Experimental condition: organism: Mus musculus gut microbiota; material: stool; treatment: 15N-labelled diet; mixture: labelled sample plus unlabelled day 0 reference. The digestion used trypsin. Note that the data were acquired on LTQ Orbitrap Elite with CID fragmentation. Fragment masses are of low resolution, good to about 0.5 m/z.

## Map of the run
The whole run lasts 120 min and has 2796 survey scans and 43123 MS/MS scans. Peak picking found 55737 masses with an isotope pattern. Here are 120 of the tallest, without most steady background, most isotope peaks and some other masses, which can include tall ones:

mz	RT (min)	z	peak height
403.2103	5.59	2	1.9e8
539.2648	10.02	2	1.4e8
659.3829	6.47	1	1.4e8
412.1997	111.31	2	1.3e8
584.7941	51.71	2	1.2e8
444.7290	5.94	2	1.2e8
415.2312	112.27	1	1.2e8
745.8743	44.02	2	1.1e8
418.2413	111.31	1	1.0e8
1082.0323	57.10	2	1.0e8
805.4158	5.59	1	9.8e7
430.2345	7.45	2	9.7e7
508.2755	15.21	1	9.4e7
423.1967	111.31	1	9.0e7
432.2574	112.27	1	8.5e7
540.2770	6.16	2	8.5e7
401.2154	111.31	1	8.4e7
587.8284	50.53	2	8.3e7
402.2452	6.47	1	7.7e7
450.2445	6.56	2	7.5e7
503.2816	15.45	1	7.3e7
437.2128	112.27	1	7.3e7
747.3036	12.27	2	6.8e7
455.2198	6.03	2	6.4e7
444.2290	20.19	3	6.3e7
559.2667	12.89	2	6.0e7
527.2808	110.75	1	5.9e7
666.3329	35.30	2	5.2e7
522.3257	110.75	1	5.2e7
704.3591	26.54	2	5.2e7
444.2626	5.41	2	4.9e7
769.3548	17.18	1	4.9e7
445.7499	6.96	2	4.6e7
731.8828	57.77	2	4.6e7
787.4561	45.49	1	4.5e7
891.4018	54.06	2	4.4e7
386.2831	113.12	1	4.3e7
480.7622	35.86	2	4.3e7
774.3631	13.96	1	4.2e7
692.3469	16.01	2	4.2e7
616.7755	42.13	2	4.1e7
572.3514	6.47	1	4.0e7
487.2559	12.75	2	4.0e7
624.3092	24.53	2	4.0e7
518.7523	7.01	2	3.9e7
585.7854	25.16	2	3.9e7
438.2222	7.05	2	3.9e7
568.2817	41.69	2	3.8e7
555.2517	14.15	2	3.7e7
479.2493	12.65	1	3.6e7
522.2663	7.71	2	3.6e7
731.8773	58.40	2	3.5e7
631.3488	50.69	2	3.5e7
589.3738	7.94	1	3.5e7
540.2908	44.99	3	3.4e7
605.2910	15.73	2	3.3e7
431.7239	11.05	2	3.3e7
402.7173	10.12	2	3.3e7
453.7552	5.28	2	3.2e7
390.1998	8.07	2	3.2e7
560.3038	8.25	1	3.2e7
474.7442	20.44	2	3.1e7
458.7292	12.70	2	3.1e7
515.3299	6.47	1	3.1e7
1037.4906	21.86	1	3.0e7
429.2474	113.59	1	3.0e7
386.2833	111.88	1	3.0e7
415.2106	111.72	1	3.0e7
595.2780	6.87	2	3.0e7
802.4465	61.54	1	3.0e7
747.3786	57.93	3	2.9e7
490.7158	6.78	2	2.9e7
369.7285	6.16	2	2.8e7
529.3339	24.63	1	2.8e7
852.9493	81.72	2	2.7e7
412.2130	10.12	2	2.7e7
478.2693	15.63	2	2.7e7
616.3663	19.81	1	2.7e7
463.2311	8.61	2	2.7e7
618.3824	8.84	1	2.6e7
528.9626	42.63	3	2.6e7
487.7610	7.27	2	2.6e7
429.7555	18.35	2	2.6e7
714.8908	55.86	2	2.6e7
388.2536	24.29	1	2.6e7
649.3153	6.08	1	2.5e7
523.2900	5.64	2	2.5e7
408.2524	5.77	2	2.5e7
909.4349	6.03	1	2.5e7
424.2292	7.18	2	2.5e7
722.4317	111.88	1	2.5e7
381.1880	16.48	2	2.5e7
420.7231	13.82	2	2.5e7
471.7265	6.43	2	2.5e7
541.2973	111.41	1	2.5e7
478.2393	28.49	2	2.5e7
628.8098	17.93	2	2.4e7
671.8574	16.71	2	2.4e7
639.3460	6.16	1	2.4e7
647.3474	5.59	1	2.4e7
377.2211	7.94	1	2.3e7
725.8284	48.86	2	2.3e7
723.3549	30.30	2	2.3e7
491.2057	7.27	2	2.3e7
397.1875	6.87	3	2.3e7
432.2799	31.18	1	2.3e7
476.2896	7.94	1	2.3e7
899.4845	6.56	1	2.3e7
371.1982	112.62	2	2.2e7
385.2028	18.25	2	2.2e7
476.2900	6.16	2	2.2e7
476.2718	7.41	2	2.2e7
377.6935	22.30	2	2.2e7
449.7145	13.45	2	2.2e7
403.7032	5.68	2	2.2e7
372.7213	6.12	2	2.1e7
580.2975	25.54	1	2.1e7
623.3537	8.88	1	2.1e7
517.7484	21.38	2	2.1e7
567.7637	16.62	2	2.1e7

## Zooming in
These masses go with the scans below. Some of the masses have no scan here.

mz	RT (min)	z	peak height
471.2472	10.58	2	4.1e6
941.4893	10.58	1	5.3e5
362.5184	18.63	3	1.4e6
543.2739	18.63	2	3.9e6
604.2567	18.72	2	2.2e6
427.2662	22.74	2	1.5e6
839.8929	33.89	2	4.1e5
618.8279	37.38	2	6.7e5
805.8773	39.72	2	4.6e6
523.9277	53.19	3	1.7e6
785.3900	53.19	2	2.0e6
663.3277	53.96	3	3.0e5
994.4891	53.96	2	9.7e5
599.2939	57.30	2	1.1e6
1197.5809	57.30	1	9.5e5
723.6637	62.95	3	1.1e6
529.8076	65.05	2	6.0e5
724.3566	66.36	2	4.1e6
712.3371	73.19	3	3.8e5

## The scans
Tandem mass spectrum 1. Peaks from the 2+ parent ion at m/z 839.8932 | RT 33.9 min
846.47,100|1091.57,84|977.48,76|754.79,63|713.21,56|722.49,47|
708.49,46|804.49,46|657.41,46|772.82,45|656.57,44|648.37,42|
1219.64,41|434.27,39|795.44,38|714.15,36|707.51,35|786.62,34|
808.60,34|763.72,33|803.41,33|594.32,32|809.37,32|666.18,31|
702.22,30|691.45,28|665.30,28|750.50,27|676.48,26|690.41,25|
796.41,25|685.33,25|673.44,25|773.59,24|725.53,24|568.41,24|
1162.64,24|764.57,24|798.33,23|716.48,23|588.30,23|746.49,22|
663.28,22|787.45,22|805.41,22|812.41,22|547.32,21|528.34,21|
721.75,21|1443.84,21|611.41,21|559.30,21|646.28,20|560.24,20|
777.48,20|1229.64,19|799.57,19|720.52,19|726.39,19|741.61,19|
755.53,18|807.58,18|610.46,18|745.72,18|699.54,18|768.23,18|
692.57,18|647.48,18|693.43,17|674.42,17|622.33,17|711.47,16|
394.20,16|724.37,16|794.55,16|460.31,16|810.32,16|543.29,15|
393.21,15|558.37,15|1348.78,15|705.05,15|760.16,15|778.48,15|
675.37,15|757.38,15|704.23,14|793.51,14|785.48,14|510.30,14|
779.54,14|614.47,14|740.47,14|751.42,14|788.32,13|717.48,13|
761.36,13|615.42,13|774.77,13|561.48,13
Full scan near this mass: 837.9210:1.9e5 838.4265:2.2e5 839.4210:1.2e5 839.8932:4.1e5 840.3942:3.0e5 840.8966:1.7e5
Hits: {"AVC[Carbamidomethyl]EGANMPTTLDATK": "firm, 99%"}
Assignments:
  434.27 y4
  460.31 b4
  547.32 y5
  588.30 b6
  610.46 y12^2
  648.37 y6
  685.33 b7-17
  702.22 b7
  754.79 y14^2
  804.49 y15^2
  846.47 y8
  977.48 y9
  1091.57 y10
  1162.64 y11
  1219.64 y12
  1348.78 y13

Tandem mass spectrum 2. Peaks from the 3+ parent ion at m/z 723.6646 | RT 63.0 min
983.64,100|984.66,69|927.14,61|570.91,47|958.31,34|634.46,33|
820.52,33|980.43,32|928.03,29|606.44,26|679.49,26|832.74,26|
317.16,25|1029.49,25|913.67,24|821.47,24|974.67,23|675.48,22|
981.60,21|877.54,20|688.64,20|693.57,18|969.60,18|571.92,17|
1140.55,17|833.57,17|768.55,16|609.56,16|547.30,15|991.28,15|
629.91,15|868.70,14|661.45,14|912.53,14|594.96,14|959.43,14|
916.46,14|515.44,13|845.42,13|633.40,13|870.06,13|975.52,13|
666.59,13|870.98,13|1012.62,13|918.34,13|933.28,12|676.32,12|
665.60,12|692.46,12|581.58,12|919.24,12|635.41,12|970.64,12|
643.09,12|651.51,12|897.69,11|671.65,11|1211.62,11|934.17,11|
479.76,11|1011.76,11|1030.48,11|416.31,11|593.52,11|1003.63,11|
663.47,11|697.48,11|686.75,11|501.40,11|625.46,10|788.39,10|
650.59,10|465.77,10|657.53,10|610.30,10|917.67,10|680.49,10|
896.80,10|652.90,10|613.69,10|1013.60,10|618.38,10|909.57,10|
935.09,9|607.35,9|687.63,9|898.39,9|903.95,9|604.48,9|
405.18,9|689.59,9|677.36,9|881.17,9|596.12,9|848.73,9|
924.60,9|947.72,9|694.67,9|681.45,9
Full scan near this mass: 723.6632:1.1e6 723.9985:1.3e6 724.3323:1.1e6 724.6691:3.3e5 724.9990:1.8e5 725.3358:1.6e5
Hits: {"VTHGDDYGIAC[Carbamidomethyl]C[Carbamidomethyl]VSSMVIGK": "firm, 99%"}
Assignments:
  317.16 y3
  416.31 y4
  515.44 b10^2
  547.30 y5
  570.91 y10^2
  606.44 y11^2
  634.46 y6
  635.41 y6+i
  675.48 b12^2
  768.55 b14^2
  788.39 b7
  820.52 y8
  845.42 b8
  877.54 b16^2
  916.46 y17^2
  927.14 b17^2
  958.31 b9
  959.43 b9+i
  980.43 y9
  981.60 y9+i
  983.64 b18^2
  1029.49 b10
  1030.48 b10+i
  1140.55 y10
  1211.62 y11

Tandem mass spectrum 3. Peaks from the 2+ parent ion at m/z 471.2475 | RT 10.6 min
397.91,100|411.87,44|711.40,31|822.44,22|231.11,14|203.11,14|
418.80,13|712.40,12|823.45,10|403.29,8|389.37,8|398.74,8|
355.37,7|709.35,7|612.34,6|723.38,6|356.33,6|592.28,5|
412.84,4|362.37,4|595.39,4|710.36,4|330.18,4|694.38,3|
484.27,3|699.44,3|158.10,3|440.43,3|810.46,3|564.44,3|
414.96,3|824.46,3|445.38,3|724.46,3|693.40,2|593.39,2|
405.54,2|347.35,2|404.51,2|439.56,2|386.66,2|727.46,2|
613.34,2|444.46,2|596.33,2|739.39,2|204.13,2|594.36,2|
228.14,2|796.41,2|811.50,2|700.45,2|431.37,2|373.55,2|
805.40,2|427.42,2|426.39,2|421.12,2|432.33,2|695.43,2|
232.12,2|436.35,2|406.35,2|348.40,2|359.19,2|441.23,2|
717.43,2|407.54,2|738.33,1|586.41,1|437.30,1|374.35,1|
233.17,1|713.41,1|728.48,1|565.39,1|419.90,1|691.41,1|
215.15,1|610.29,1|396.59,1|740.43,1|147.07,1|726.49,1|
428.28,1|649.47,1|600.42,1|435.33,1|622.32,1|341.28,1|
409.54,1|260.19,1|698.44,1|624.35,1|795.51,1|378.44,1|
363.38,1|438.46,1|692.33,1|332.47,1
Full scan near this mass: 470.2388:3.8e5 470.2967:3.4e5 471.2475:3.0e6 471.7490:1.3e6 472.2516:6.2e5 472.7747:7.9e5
Hits: {"MVVQHNLT": "firm, 99%"}
Assignments:
  203.11 a2
  231.11 b2
  411.87 b7^2
  484.27 y4
  612.34 y5
  613.34 y5+i
  693.40 y6-18
  694.38 y6-17
  695.43 y6-17+i
  709.35 b6
  710.36 b6+i
  711.40 y6
  712.40 y6+i
  810.46 y7
  811.50 y7+i
  822.44 b7
  823.45 b7+i

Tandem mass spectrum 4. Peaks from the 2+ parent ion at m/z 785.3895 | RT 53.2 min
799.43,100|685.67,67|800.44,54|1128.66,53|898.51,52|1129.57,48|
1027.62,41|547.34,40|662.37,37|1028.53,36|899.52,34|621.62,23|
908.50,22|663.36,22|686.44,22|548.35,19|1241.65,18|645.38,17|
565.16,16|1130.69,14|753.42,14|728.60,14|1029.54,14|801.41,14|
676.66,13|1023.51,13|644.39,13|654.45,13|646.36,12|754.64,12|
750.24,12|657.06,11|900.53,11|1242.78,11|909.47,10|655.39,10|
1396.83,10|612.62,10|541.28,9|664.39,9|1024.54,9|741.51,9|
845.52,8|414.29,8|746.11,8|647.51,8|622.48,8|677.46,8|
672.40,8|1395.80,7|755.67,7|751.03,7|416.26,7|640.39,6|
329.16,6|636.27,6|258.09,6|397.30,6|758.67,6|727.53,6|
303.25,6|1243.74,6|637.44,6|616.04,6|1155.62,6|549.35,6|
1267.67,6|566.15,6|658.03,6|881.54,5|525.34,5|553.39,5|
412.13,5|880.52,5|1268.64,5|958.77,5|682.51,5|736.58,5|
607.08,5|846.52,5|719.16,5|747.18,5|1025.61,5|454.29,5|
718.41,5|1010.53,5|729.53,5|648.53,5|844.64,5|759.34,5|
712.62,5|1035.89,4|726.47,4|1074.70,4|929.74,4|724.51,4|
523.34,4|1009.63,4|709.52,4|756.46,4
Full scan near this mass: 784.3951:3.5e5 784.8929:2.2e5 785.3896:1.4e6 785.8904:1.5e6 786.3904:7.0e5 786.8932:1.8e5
Hits: {"AEGALTEVHDMLQR": "firm, 99%"}
Assignments:
  258.09 b3
  303.25 y2
  329.16 b4
  414.29 a5
  416.26 y3
  525.34 b6-18
  547.34 y4
  548.35 y4+i
  565.16 y9^2
  621.62 y10^2
  644.39 y5-18 or a7
  645.38 y5-17
  654.45 b7-18
  657.06 y11^2
  662.37 y5
  672.40 b7
  685.67 y12^2
  750.24 y13^2
  753.42 b8-18
  799.43 y6
  800.44 y6+i
  881.54 y7-17
  898.51 y7
  899.52 y7+i
  908.50 b9
  909.47 b9+i
  1009.63 y8-18
  1010.53 y8-17
  1023.51 b10
  1024.54 b10+i
  1027.62 y8
  1128.66 y9
  1129.57 y9+i
  1241.65 y10
  1242.78 y10+i
  1267.67 b12
  1268.64 b12+i
  1395.80 b13

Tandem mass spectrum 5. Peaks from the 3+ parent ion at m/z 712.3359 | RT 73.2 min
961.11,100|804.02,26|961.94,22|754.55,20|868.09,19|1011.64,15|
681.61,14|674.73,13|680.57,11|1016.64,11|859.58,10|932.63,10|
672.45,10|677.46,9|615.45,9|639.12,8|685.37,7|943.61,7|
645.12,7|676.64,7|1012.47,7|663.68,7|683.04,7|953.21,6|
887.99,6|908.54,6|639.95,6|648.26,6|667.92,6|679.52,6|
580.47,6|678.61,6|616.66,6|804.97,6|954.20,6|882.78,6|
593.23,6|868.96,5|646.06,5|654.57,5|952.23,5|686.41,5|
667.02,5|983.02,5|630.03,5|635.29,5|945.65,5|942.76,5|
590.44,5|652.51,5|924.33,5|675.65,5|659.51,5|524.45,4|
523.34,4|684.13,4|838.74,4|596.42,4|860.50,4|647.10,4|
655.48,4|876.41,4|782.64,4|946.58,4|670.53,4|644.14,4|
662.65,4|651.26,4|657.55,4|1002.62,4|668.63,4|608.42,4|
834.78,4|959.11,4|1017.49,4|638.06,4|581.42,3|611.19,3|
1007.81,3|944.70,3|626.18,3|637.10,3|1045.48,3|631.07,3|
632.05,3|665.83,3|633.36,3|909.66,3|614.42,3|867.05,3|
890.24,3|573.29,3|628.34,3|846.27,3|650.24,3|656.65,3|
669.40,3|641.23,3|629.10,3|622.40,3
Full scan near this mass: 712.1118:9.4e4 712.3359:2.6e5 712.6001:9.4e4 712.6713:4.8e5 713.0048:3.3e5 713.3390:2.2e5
Hits: unassigned

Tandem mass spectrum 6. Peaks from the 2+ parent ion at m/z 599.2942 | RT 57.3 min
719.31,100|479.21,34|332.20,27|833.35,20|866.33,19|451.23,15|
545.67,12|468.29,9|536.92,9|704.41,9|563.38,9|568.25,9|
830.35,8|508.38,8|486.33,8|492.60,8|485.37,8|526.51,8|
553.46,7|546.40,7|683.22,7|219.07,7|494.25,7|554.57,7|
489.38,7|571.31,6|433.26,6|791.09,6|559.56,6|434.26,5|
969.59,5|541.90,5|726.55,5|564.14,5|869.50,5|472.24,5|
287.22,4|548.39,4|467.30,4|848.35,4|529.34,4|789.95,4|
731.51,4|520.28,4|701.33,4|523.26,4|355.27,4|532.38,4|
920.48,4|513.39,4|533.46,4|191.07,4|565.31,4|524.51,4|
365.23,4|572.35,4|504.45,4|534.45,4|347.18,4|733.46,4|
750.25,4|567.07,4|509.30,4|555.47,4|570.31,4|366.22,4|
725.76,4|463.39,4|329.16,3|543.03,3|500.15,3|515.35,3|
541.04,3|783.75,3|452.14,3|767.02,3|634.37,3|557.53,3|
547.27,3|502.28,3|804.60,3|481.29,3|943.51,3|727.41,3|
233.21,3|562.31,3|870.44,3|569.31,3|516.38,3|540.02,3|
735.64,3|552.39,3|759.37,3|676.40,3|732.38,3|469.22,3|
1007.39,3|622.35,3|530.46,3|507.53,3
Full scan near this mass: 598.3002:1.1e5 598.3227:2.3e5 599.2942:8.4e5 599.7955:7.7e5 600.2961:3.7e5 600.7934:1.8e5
Hits: {"AFIFPQESSTA": "firm, 99%"}
Assignments:
  219.07 b2
  332.20 b3
  347.18 y4-18
  365.23 y4
  451.23 a4
  479.21 b4
  494.25 y5
  701.33 y7-18
  704.41 b6
  719.31 y7
  833.35 b7
  848.35 y8-18
  866.33 y8
  920.48 b8
  1007.39 b9

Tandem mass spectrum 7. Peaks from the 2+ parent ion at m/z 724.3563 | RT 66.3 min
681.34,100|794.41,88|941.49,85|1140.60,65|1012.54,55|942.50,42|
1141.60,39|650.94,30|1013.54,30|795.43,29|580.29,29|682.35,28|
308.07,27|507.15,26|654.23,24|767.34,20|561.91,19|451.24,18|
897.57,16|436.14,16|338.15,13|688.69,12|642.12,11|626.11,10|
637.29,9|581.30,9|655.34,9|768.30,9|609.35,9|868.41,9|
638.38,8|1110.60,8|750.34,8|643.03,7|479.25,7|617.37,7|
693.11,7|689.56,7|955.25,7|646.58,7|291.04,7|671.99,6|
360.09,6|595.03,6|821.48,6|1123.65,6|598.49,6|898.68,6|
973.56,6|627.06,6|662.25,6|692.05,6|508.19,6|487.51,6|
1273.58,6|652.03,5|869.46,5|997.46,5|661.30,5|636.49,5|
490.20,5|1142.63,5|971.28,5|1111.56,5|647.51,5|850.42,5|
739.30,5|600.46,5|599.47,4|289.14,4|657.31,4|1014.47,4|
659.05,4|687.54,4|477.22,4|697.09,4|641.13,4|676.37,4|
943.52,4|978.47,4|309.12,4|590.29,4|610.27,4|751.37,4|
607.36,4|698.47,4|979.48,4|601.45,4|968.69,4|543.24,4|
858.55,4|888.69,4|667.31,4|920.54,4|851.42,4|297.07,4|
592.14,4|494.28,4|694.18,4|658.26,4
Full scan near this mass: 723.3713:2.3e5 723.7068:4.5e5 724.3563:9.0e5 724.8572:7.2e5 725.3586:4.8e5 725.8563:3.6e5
Hits: {"FC[Carbamidomethyl]QAFITELYR": "firm, 99%"}
Assignments:
  308.07 b2
  338.15 y2
  436.14 b3
  451.24 y3
  479.25 a4
  490.20 b4-17
  507.15 b4
  508.19 b4+i
  561.91 y9-18^2
  580.29 y4
  581.30 y4+i
  637.29 b5-17
  650.94 y10^2
  654.23 b5
  655.34 b5+i
  681.34 y5
  682.35 y5+i
  739.30 a6
  750.34 b6-17
  751.37 b6-17+i
  767.34 b6
  768.30 b6+i
  794.41 y6
  795.43 y6+i
  850.42 b7-18
  868.41 b7
  869.46 b7+i
  941.49 y7
  942.50 y7+i
  997.46 b8
  1012.54 y8
  1013.54 y8+i
  1110.60 b9
  1111.56 b9+i
  1123.65 y9-17
  1140.60 y9
  1141.60 y9+i
  1273.58 b10

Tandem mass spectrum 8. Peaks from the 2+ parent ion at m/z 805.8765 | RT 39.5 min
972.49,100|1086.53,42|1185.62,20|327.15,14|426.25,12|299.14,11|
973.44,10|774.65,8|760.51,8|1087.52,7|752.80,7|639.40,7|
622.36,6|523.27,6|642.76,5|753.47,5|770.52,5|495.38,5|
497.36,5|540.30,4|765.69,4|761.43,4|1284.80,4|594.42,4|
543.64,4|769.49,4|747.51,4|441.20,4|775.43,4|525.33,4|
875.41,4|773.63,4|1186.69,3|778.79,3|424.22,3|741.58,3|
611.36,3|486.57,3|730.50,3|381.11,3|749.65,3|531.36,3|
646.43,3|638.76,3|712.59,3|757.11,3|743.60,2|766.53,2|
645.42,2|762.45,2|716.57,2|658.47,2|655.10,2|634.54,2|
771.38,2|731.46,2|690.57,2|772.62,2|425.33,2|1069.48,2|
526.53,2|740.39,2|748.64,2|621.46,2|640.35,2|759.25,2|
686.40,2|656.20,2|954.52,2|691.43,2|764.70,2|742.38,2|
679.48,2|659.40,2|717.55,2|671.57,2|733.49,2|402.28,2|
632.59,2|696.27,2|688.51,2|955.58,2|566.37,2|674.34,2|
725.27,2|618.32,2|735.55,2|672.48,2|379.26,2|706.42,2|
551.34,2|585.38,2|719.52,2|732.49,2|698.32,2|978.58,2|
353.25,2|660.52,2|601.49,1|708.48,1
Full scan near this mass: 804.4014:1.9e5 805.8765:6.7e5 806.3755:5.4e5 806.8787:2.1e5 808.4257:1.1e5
Hits: {"YYVVNPDNDENLR": "firm, 99%"}
Assignments:
  299.14 a2
  327.15 b2
  426.25 b3
  497.36 a4
  525.33 b4
  531.36 y4
  611.36 a5
  621.46 b5-18
  622.36 b5-17
  639.40 b5
  640.35 b5+i
  646.43 y5
  760.51 y6
  761.43 y6+i
  875.41 y7
  972.49 y8
  973.44 y8+i
  1069.48 y9-17
  1086.53 y9
  1087.52 y9+i
  1185.62 y10
  1186.69 y10+i

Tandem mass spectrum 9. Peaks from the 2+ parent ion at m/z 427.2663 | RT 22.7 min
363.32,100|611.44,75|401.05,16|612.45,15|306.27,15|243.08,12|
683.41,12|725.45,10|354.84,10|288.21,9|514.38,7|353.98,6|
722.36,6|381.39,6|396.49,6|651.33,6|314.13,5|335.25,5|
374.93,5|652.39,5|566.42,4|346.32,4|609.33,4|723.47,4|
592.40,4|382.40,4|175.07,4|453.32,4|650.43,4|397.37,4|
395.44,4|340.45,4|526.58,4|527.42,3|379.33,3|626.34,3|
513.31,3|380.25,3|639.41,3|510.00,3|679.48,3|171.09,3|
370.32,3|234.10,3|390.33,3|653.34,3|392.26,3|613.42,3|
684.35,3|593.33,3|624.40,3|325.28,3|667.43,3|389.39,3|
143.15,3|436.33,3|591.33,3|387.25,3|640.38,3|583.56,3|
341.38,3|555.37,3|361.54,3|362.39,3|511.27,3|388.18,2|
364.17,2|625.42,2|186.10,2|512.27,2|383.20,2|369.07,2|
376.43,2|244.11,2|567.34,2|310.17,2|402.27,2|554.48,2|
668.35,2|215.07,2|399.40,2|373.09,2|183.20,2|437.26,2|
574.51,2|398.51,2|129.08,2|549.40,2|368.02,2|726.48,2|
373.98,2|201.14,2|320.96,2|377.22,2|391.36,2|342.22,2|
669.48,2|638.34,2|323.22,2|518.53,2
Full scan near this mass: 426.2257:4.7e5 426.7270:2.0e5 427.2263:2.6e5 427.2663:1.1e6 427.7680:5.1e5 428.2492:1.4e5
Hits: {"GANPIILR": "firm, 99%"}
Assignments:
  175.07 y1
  243.08 b3
  288.21 y2
  306.27 y5^2
  363.32 y6^2
  453.32 b5
  514.38 y4
  566.42 b6
  567.34 b6+i
  611.44 y5
  612.45 y5+i
  679.48 b7
  725.45 y6
  726.48 y6+i

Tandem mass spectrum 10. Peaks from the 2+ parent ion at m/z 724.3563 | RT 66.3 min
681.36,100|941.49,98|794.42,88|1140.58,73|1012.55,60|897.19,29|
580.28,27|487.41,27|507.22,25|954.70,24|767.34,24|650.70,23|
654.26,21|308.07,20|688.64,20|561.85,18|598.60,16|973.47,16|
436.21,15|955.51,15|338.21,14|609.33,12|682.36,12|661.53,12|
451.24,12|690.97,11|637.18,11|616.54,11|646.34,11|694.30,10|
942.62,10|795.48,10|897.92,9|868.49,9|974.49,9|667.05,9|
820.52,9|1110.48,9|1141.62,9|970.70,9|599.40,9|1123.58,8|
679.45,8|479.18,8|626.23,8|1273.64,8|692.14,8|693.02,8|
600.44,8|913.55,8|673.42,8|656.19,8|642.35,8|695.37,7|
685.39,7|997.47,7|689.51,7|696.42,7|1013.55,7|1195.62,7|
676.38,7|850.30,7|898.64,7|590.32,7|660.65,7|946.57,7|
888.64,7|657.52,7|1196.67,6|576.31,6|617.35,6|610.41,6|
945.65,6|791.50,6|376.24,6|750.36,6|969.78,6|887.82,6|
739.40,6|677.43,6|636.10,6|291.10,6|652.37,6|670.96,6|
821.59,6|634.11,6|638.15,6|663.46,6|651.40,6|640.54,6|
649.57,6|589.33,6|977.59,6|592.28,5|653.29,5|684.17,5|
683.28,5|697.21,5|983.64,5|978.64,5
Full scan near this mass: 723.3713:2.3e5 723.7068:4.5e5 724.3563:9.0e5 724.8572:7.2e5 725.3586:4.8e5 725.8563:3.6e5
The same precursor as scan 7 and at about the same time. Recurring here: that scan's y2, y3, y4, y5, y6, y7, y8 and y9.
Hits: {"FC[Carbamidomethyl]QAFITELYR": "firm, 99%"}
Assignments:
  308.07 b2
  338.21 y2
  436.21 b3
  451.24 y3
  479.18 a4
  507.22 b4
  580.28 y4
  626.23 a5
  637.18 b5-17
  638.15 b5-17+i
  654.26 b5
  681.36 y5
  682.36 y5+i
  750.36 b6-17
  767.34 b6
  794.42 y6
  795.48 y6+i
  850.30 b7-18
  868.49 b7
  941.49 y7
  942.62 y7+i
  997.47 b8
  1012.55 y8
  1013.55 y8+i
  1110.48 b9
  1123.58 y9-17
  1140.58 y9
  1141.62 y9+i
  1273.64 b10

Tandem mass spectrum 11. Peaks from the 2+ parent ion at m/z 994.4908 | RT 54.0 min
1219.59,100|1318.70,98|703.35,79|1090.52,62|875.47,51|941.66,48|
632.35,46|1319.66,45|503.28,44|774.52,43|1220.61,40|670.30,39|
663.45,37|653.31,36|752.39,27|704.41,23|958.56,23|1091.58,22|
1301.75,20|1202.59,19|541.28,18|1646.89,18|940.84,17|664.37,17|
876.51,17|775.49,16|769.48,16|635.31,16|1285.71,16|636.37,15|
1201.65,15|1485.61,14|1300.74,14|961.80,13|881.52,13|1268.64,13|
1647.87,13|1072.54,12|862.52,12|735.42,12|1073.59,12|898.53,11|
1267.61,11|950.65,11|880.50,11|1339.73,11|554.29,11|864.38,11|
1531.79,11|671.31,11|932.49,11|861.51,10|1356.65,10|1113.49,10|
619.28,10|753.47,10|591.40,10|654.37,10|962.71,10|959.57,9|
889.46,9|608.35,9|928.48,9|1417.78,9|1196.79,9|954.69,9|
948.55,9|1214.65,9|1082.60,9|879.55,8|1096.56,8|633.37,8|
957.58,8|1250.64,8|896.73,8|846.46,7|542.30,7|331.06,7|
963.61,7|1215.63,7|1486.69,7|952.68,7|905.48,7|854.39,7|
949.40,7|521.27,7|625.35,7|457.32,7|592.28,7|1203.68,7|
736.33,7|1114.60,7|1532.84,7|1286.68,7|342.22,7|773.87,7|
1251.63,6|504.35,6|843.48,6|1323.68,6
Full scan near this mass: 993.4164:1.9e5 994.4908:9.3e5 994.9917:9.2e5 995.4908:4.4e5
Hits: {"NNLDNVVENTTAAESQIR": "firm, 99%"}
Assignments:
  342.22 b3
  457.32 b4
  503.28 y4
  504.35 y4+i
  554.29 b5-17
  632.35 y5
  633.37 y5+i
  653.31 b6-17
  654.37 b6-17+i
  670.30 b6
  671.31 b6+i
  703.35 y6
  704.41 y6+i
  752.39 b7-17
  753.47 b7-17+i
  769.48 b7
  774.52 y7
  775.49 y7+i
  875.47 y8
  876.51 y8+i
  880.50 b8-18 or y16^2
  898.53 b8
  1072.54 y10-18
  1090.52 y10
  1091.58 y10+i
  1096.56 b10-17
  1113.49 b10
  1114.60 b10+i
  1202.59 y11-17
  1203.68 y11-17+i
  1214.65 b11
  1215.63 b11+i
  1219.59 y11
  1220.61 y11+i
  1267.61 b12-18
  1268.64 b12-17
  1285.71 b12
  1286.68 b12+i
  1318.70 y12
  1319.66 y12+i
  1356.65 b13
  1417.78 y13
  1485.61 b14
  1486.69 b14+i
  1531.79 y14
  1532.84 y14+i
  1646.89 y15
  1647.87 y15+i

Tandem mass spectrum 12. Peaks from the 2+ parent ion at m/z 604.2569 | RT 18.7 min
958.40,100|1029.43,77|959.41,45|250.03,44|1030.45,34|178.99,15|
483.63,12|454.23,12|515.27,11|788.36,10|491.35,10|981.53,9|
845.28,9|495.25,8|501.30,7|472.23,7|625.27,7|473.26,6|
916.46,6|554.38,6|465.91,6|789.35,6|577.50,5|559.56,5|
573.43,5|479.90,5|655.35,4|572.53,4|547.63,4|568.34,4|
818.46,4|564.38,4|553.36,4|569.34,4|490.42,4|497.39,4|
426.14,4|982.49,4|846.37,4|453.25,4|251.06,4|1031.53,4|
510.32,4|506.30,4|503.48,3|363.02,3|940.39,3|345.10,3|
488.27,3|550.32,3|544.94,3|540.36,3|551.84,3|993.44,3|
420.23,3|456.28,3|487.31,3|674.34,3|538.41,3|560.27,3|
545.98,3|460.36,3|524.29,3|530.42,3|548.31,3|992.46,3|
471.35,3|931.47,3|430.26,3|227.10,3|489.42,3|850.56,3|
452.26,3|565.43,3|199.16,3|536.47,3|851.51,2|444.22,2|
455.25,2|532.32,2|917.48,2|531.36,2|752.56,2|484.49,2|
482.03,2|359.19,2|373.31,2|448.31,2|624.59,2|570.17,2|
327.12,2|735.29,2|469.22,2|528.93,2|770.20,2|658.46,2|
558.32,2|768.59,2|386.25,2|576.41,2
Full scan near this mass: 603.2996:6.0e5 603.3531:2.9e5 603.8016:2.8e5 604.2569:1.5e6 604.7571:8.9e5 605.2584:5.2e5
Against scan 2, the neutral mass is about 961.47 Da lighter. Shared peaks include scan 2's b7, b8, b9, b10 and b10^2. Moved by the same mass: that scan's y10 to 178.99 (y1 here), y11 to 250.03 (y2 here).
Hits: {"VTHGDDYGIAC[Carbamidomethyl]": "firm, 99%"}
Assignments:
  178.99 y1
  250.03 y2
  345.10 y3-18
  420.23 y4
  515.27 b10^2
  625.27 b6
  788.36 b7
  789.35 b7+i
  845.28 b8
  846.37 b8+i
  940.39 b9-18
  958.40 b9
  959.41 b9+i
  1029.43 b10
  1030.45 b10+i

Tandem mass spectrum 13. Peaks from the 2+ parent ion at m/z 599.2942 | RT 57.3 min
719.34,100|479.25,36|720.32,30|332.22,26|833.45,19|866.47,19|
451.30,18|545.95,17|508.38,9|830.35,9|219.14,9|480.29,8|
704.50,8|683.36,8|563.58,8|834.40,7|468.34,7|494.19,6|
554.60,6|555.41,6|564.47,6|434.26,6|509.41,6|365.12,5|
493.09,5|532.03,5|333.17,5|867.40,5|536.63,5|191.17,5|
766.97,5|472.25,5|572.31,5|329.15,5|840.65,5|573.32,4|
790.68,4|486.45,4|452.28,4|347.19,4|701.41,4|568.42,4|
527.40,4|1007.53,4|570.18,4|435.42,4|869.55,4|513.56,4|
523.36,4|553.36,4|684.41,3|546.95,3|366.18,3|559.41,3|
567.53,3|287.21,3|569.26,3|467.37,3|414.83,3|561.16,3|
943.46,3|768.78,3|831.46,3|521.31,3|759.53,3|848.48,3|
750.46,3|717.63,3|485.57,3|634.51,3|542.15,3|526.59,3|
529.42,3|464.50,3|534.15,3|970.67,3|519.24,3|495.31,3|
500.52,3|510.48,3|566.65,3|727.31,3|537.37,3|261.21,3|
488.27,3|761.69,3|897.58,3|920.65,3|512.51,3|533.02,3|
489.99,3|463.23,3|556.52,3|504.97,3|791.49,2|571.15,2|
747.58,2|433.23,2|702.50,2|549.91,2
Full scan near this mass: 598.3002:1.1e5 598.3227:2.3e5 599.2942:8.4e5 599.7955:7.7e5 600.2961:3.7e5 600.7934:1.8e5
Same precursor as scan 6 and at about the same time. The peaks in common include that scan's b3, b4, b7, b9, y4, y5, y7 and y8.
Hits: {"AFIFPQESSTA": "firm, 99%"}
Assignments:
  219.14 b2
  332.22 b3
  347.19 y4-18
  365.12 y4
  451.30 a4
  479.25 b4
  480.29 b4+i
  494.19 y5
  495.31 y5+i
  719.34 y7
  720.32 y7+i
  833.45 b7
  834.40 b7+i
  866.47 y8
  867.40 y8+i
  1007.53 b9

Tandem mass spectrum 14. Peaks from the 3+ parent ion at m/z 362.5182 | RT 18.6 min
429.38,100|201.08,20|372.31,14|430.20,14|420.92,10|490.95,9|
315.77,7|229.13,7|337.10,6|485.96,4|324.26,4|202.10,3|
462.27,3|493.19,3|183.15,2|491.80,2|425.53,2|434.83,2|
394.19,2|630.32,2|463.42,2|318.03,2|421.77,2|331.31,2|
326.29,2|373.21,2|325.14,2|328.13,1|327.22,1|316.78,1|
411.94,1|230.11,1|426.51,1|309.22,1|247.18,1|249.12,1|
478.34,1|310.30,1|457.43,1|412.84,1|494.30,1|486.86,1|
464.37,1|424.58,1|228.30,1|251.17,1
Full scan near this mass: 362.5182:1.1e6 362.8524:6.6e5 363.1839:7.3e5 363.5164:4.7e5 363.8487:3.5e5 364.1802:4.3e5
Hits: {"DLNIHVSC[Carbamidomethyl]K": "firm, 99%"}
Assignments:
  201.08 a2
  229.13 b2
  315.77 y5^2
  324.26 y8^3
  372.31 y6^2
  429.38 y7^2
  485.96 y8^2
  493.19 y4
  494.30 y4+i

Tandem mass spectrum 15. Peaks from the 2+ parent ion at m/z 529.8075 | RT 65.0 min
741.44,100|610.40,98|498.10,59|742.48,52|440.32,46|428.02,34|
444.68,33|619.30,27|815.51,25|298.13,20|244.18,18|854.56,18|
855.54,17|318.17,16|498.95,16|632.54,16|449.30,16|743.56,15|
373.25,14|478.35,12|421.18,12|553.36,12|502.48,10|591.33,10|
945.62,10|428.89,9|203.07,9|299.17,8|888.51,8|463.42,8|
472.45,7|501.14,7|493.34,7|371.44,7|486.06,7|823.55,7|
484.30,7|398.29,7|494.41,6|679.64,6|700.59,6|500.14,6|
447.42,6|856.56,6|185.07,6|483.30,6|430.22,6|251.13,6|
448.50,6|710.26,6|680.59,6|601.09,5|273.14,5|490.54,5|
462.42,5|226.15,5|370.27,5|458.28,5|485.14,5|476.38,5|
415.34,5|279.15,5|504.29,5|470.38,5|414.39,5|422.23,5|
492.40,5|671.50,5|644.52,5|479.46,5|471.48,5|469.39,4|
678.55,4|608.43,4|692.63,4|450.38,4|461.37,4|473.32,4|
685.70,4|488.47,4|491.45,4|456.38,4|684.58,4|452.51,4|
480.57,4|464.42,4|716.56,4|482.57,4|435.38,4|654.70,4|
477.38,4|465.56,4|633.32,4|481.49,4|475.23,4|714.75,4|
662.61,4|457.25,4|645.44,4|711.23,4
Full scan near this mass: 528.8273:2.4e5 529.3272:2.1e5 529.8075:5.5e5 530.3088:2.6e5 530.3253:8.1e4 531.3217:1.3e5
Hits: {"LGFMGIPVPK": "firm, 99%"}
Assignments:
  226.15 y2-18
  244.18 y2
  318.17 b3
  421.18 a4
  440.32 y4
  444.68 y8^2
  449.30 b4
  450.38 b4+i
  553.36 y5
  591.33 a6
  610.40 y6
  619.30 b6
  741.44 y7
  742.48 y7+i
  815.51 b8
  888.51 y8
  945.62 y9

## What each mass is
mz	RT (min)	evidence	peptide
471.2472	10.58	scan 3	MVVQHNLT
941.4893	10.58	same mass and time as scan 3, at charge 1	MVVQHNLT
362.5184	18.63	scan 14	DLNIHVSC[Carbamidomethyl]K
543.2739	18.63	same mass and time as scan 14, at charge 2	DLNIHVSC[Carbamidomethyl]K
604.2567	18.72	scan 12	VTHGDDYGIAC[Carbamidomethyl]
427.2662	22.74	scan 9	GANPIILR
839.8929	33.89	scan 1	AVC[Carbamidomethyl]EGANMPTTLDATK
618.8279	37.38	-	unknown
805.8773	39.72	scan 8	YYVVNPDNDENLR
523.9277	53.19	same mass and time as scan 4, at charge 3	AEGALTEVHDMLQR
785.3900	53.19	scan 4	AEGALTEVHDMLQR
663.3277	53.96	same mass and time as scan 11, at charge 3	NNLDNVVENTTAAESQIR
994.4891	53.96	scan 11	NNLDNVVENTTAAESQIR
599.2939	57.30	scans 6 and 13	AFIFPQESSTA
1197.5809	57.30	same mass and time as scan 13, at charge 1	AFIFPQESSTA
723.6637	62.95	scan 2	VTHGDDYGIAC[Carbamidomethyl]C[Carbamidomethyl]VSSMVIGK
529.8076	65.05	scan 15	LGFMGIPVPK
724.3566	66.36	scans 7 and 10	FC[Carbamidomethyl]QAFITELYR
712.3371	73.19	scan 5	unknown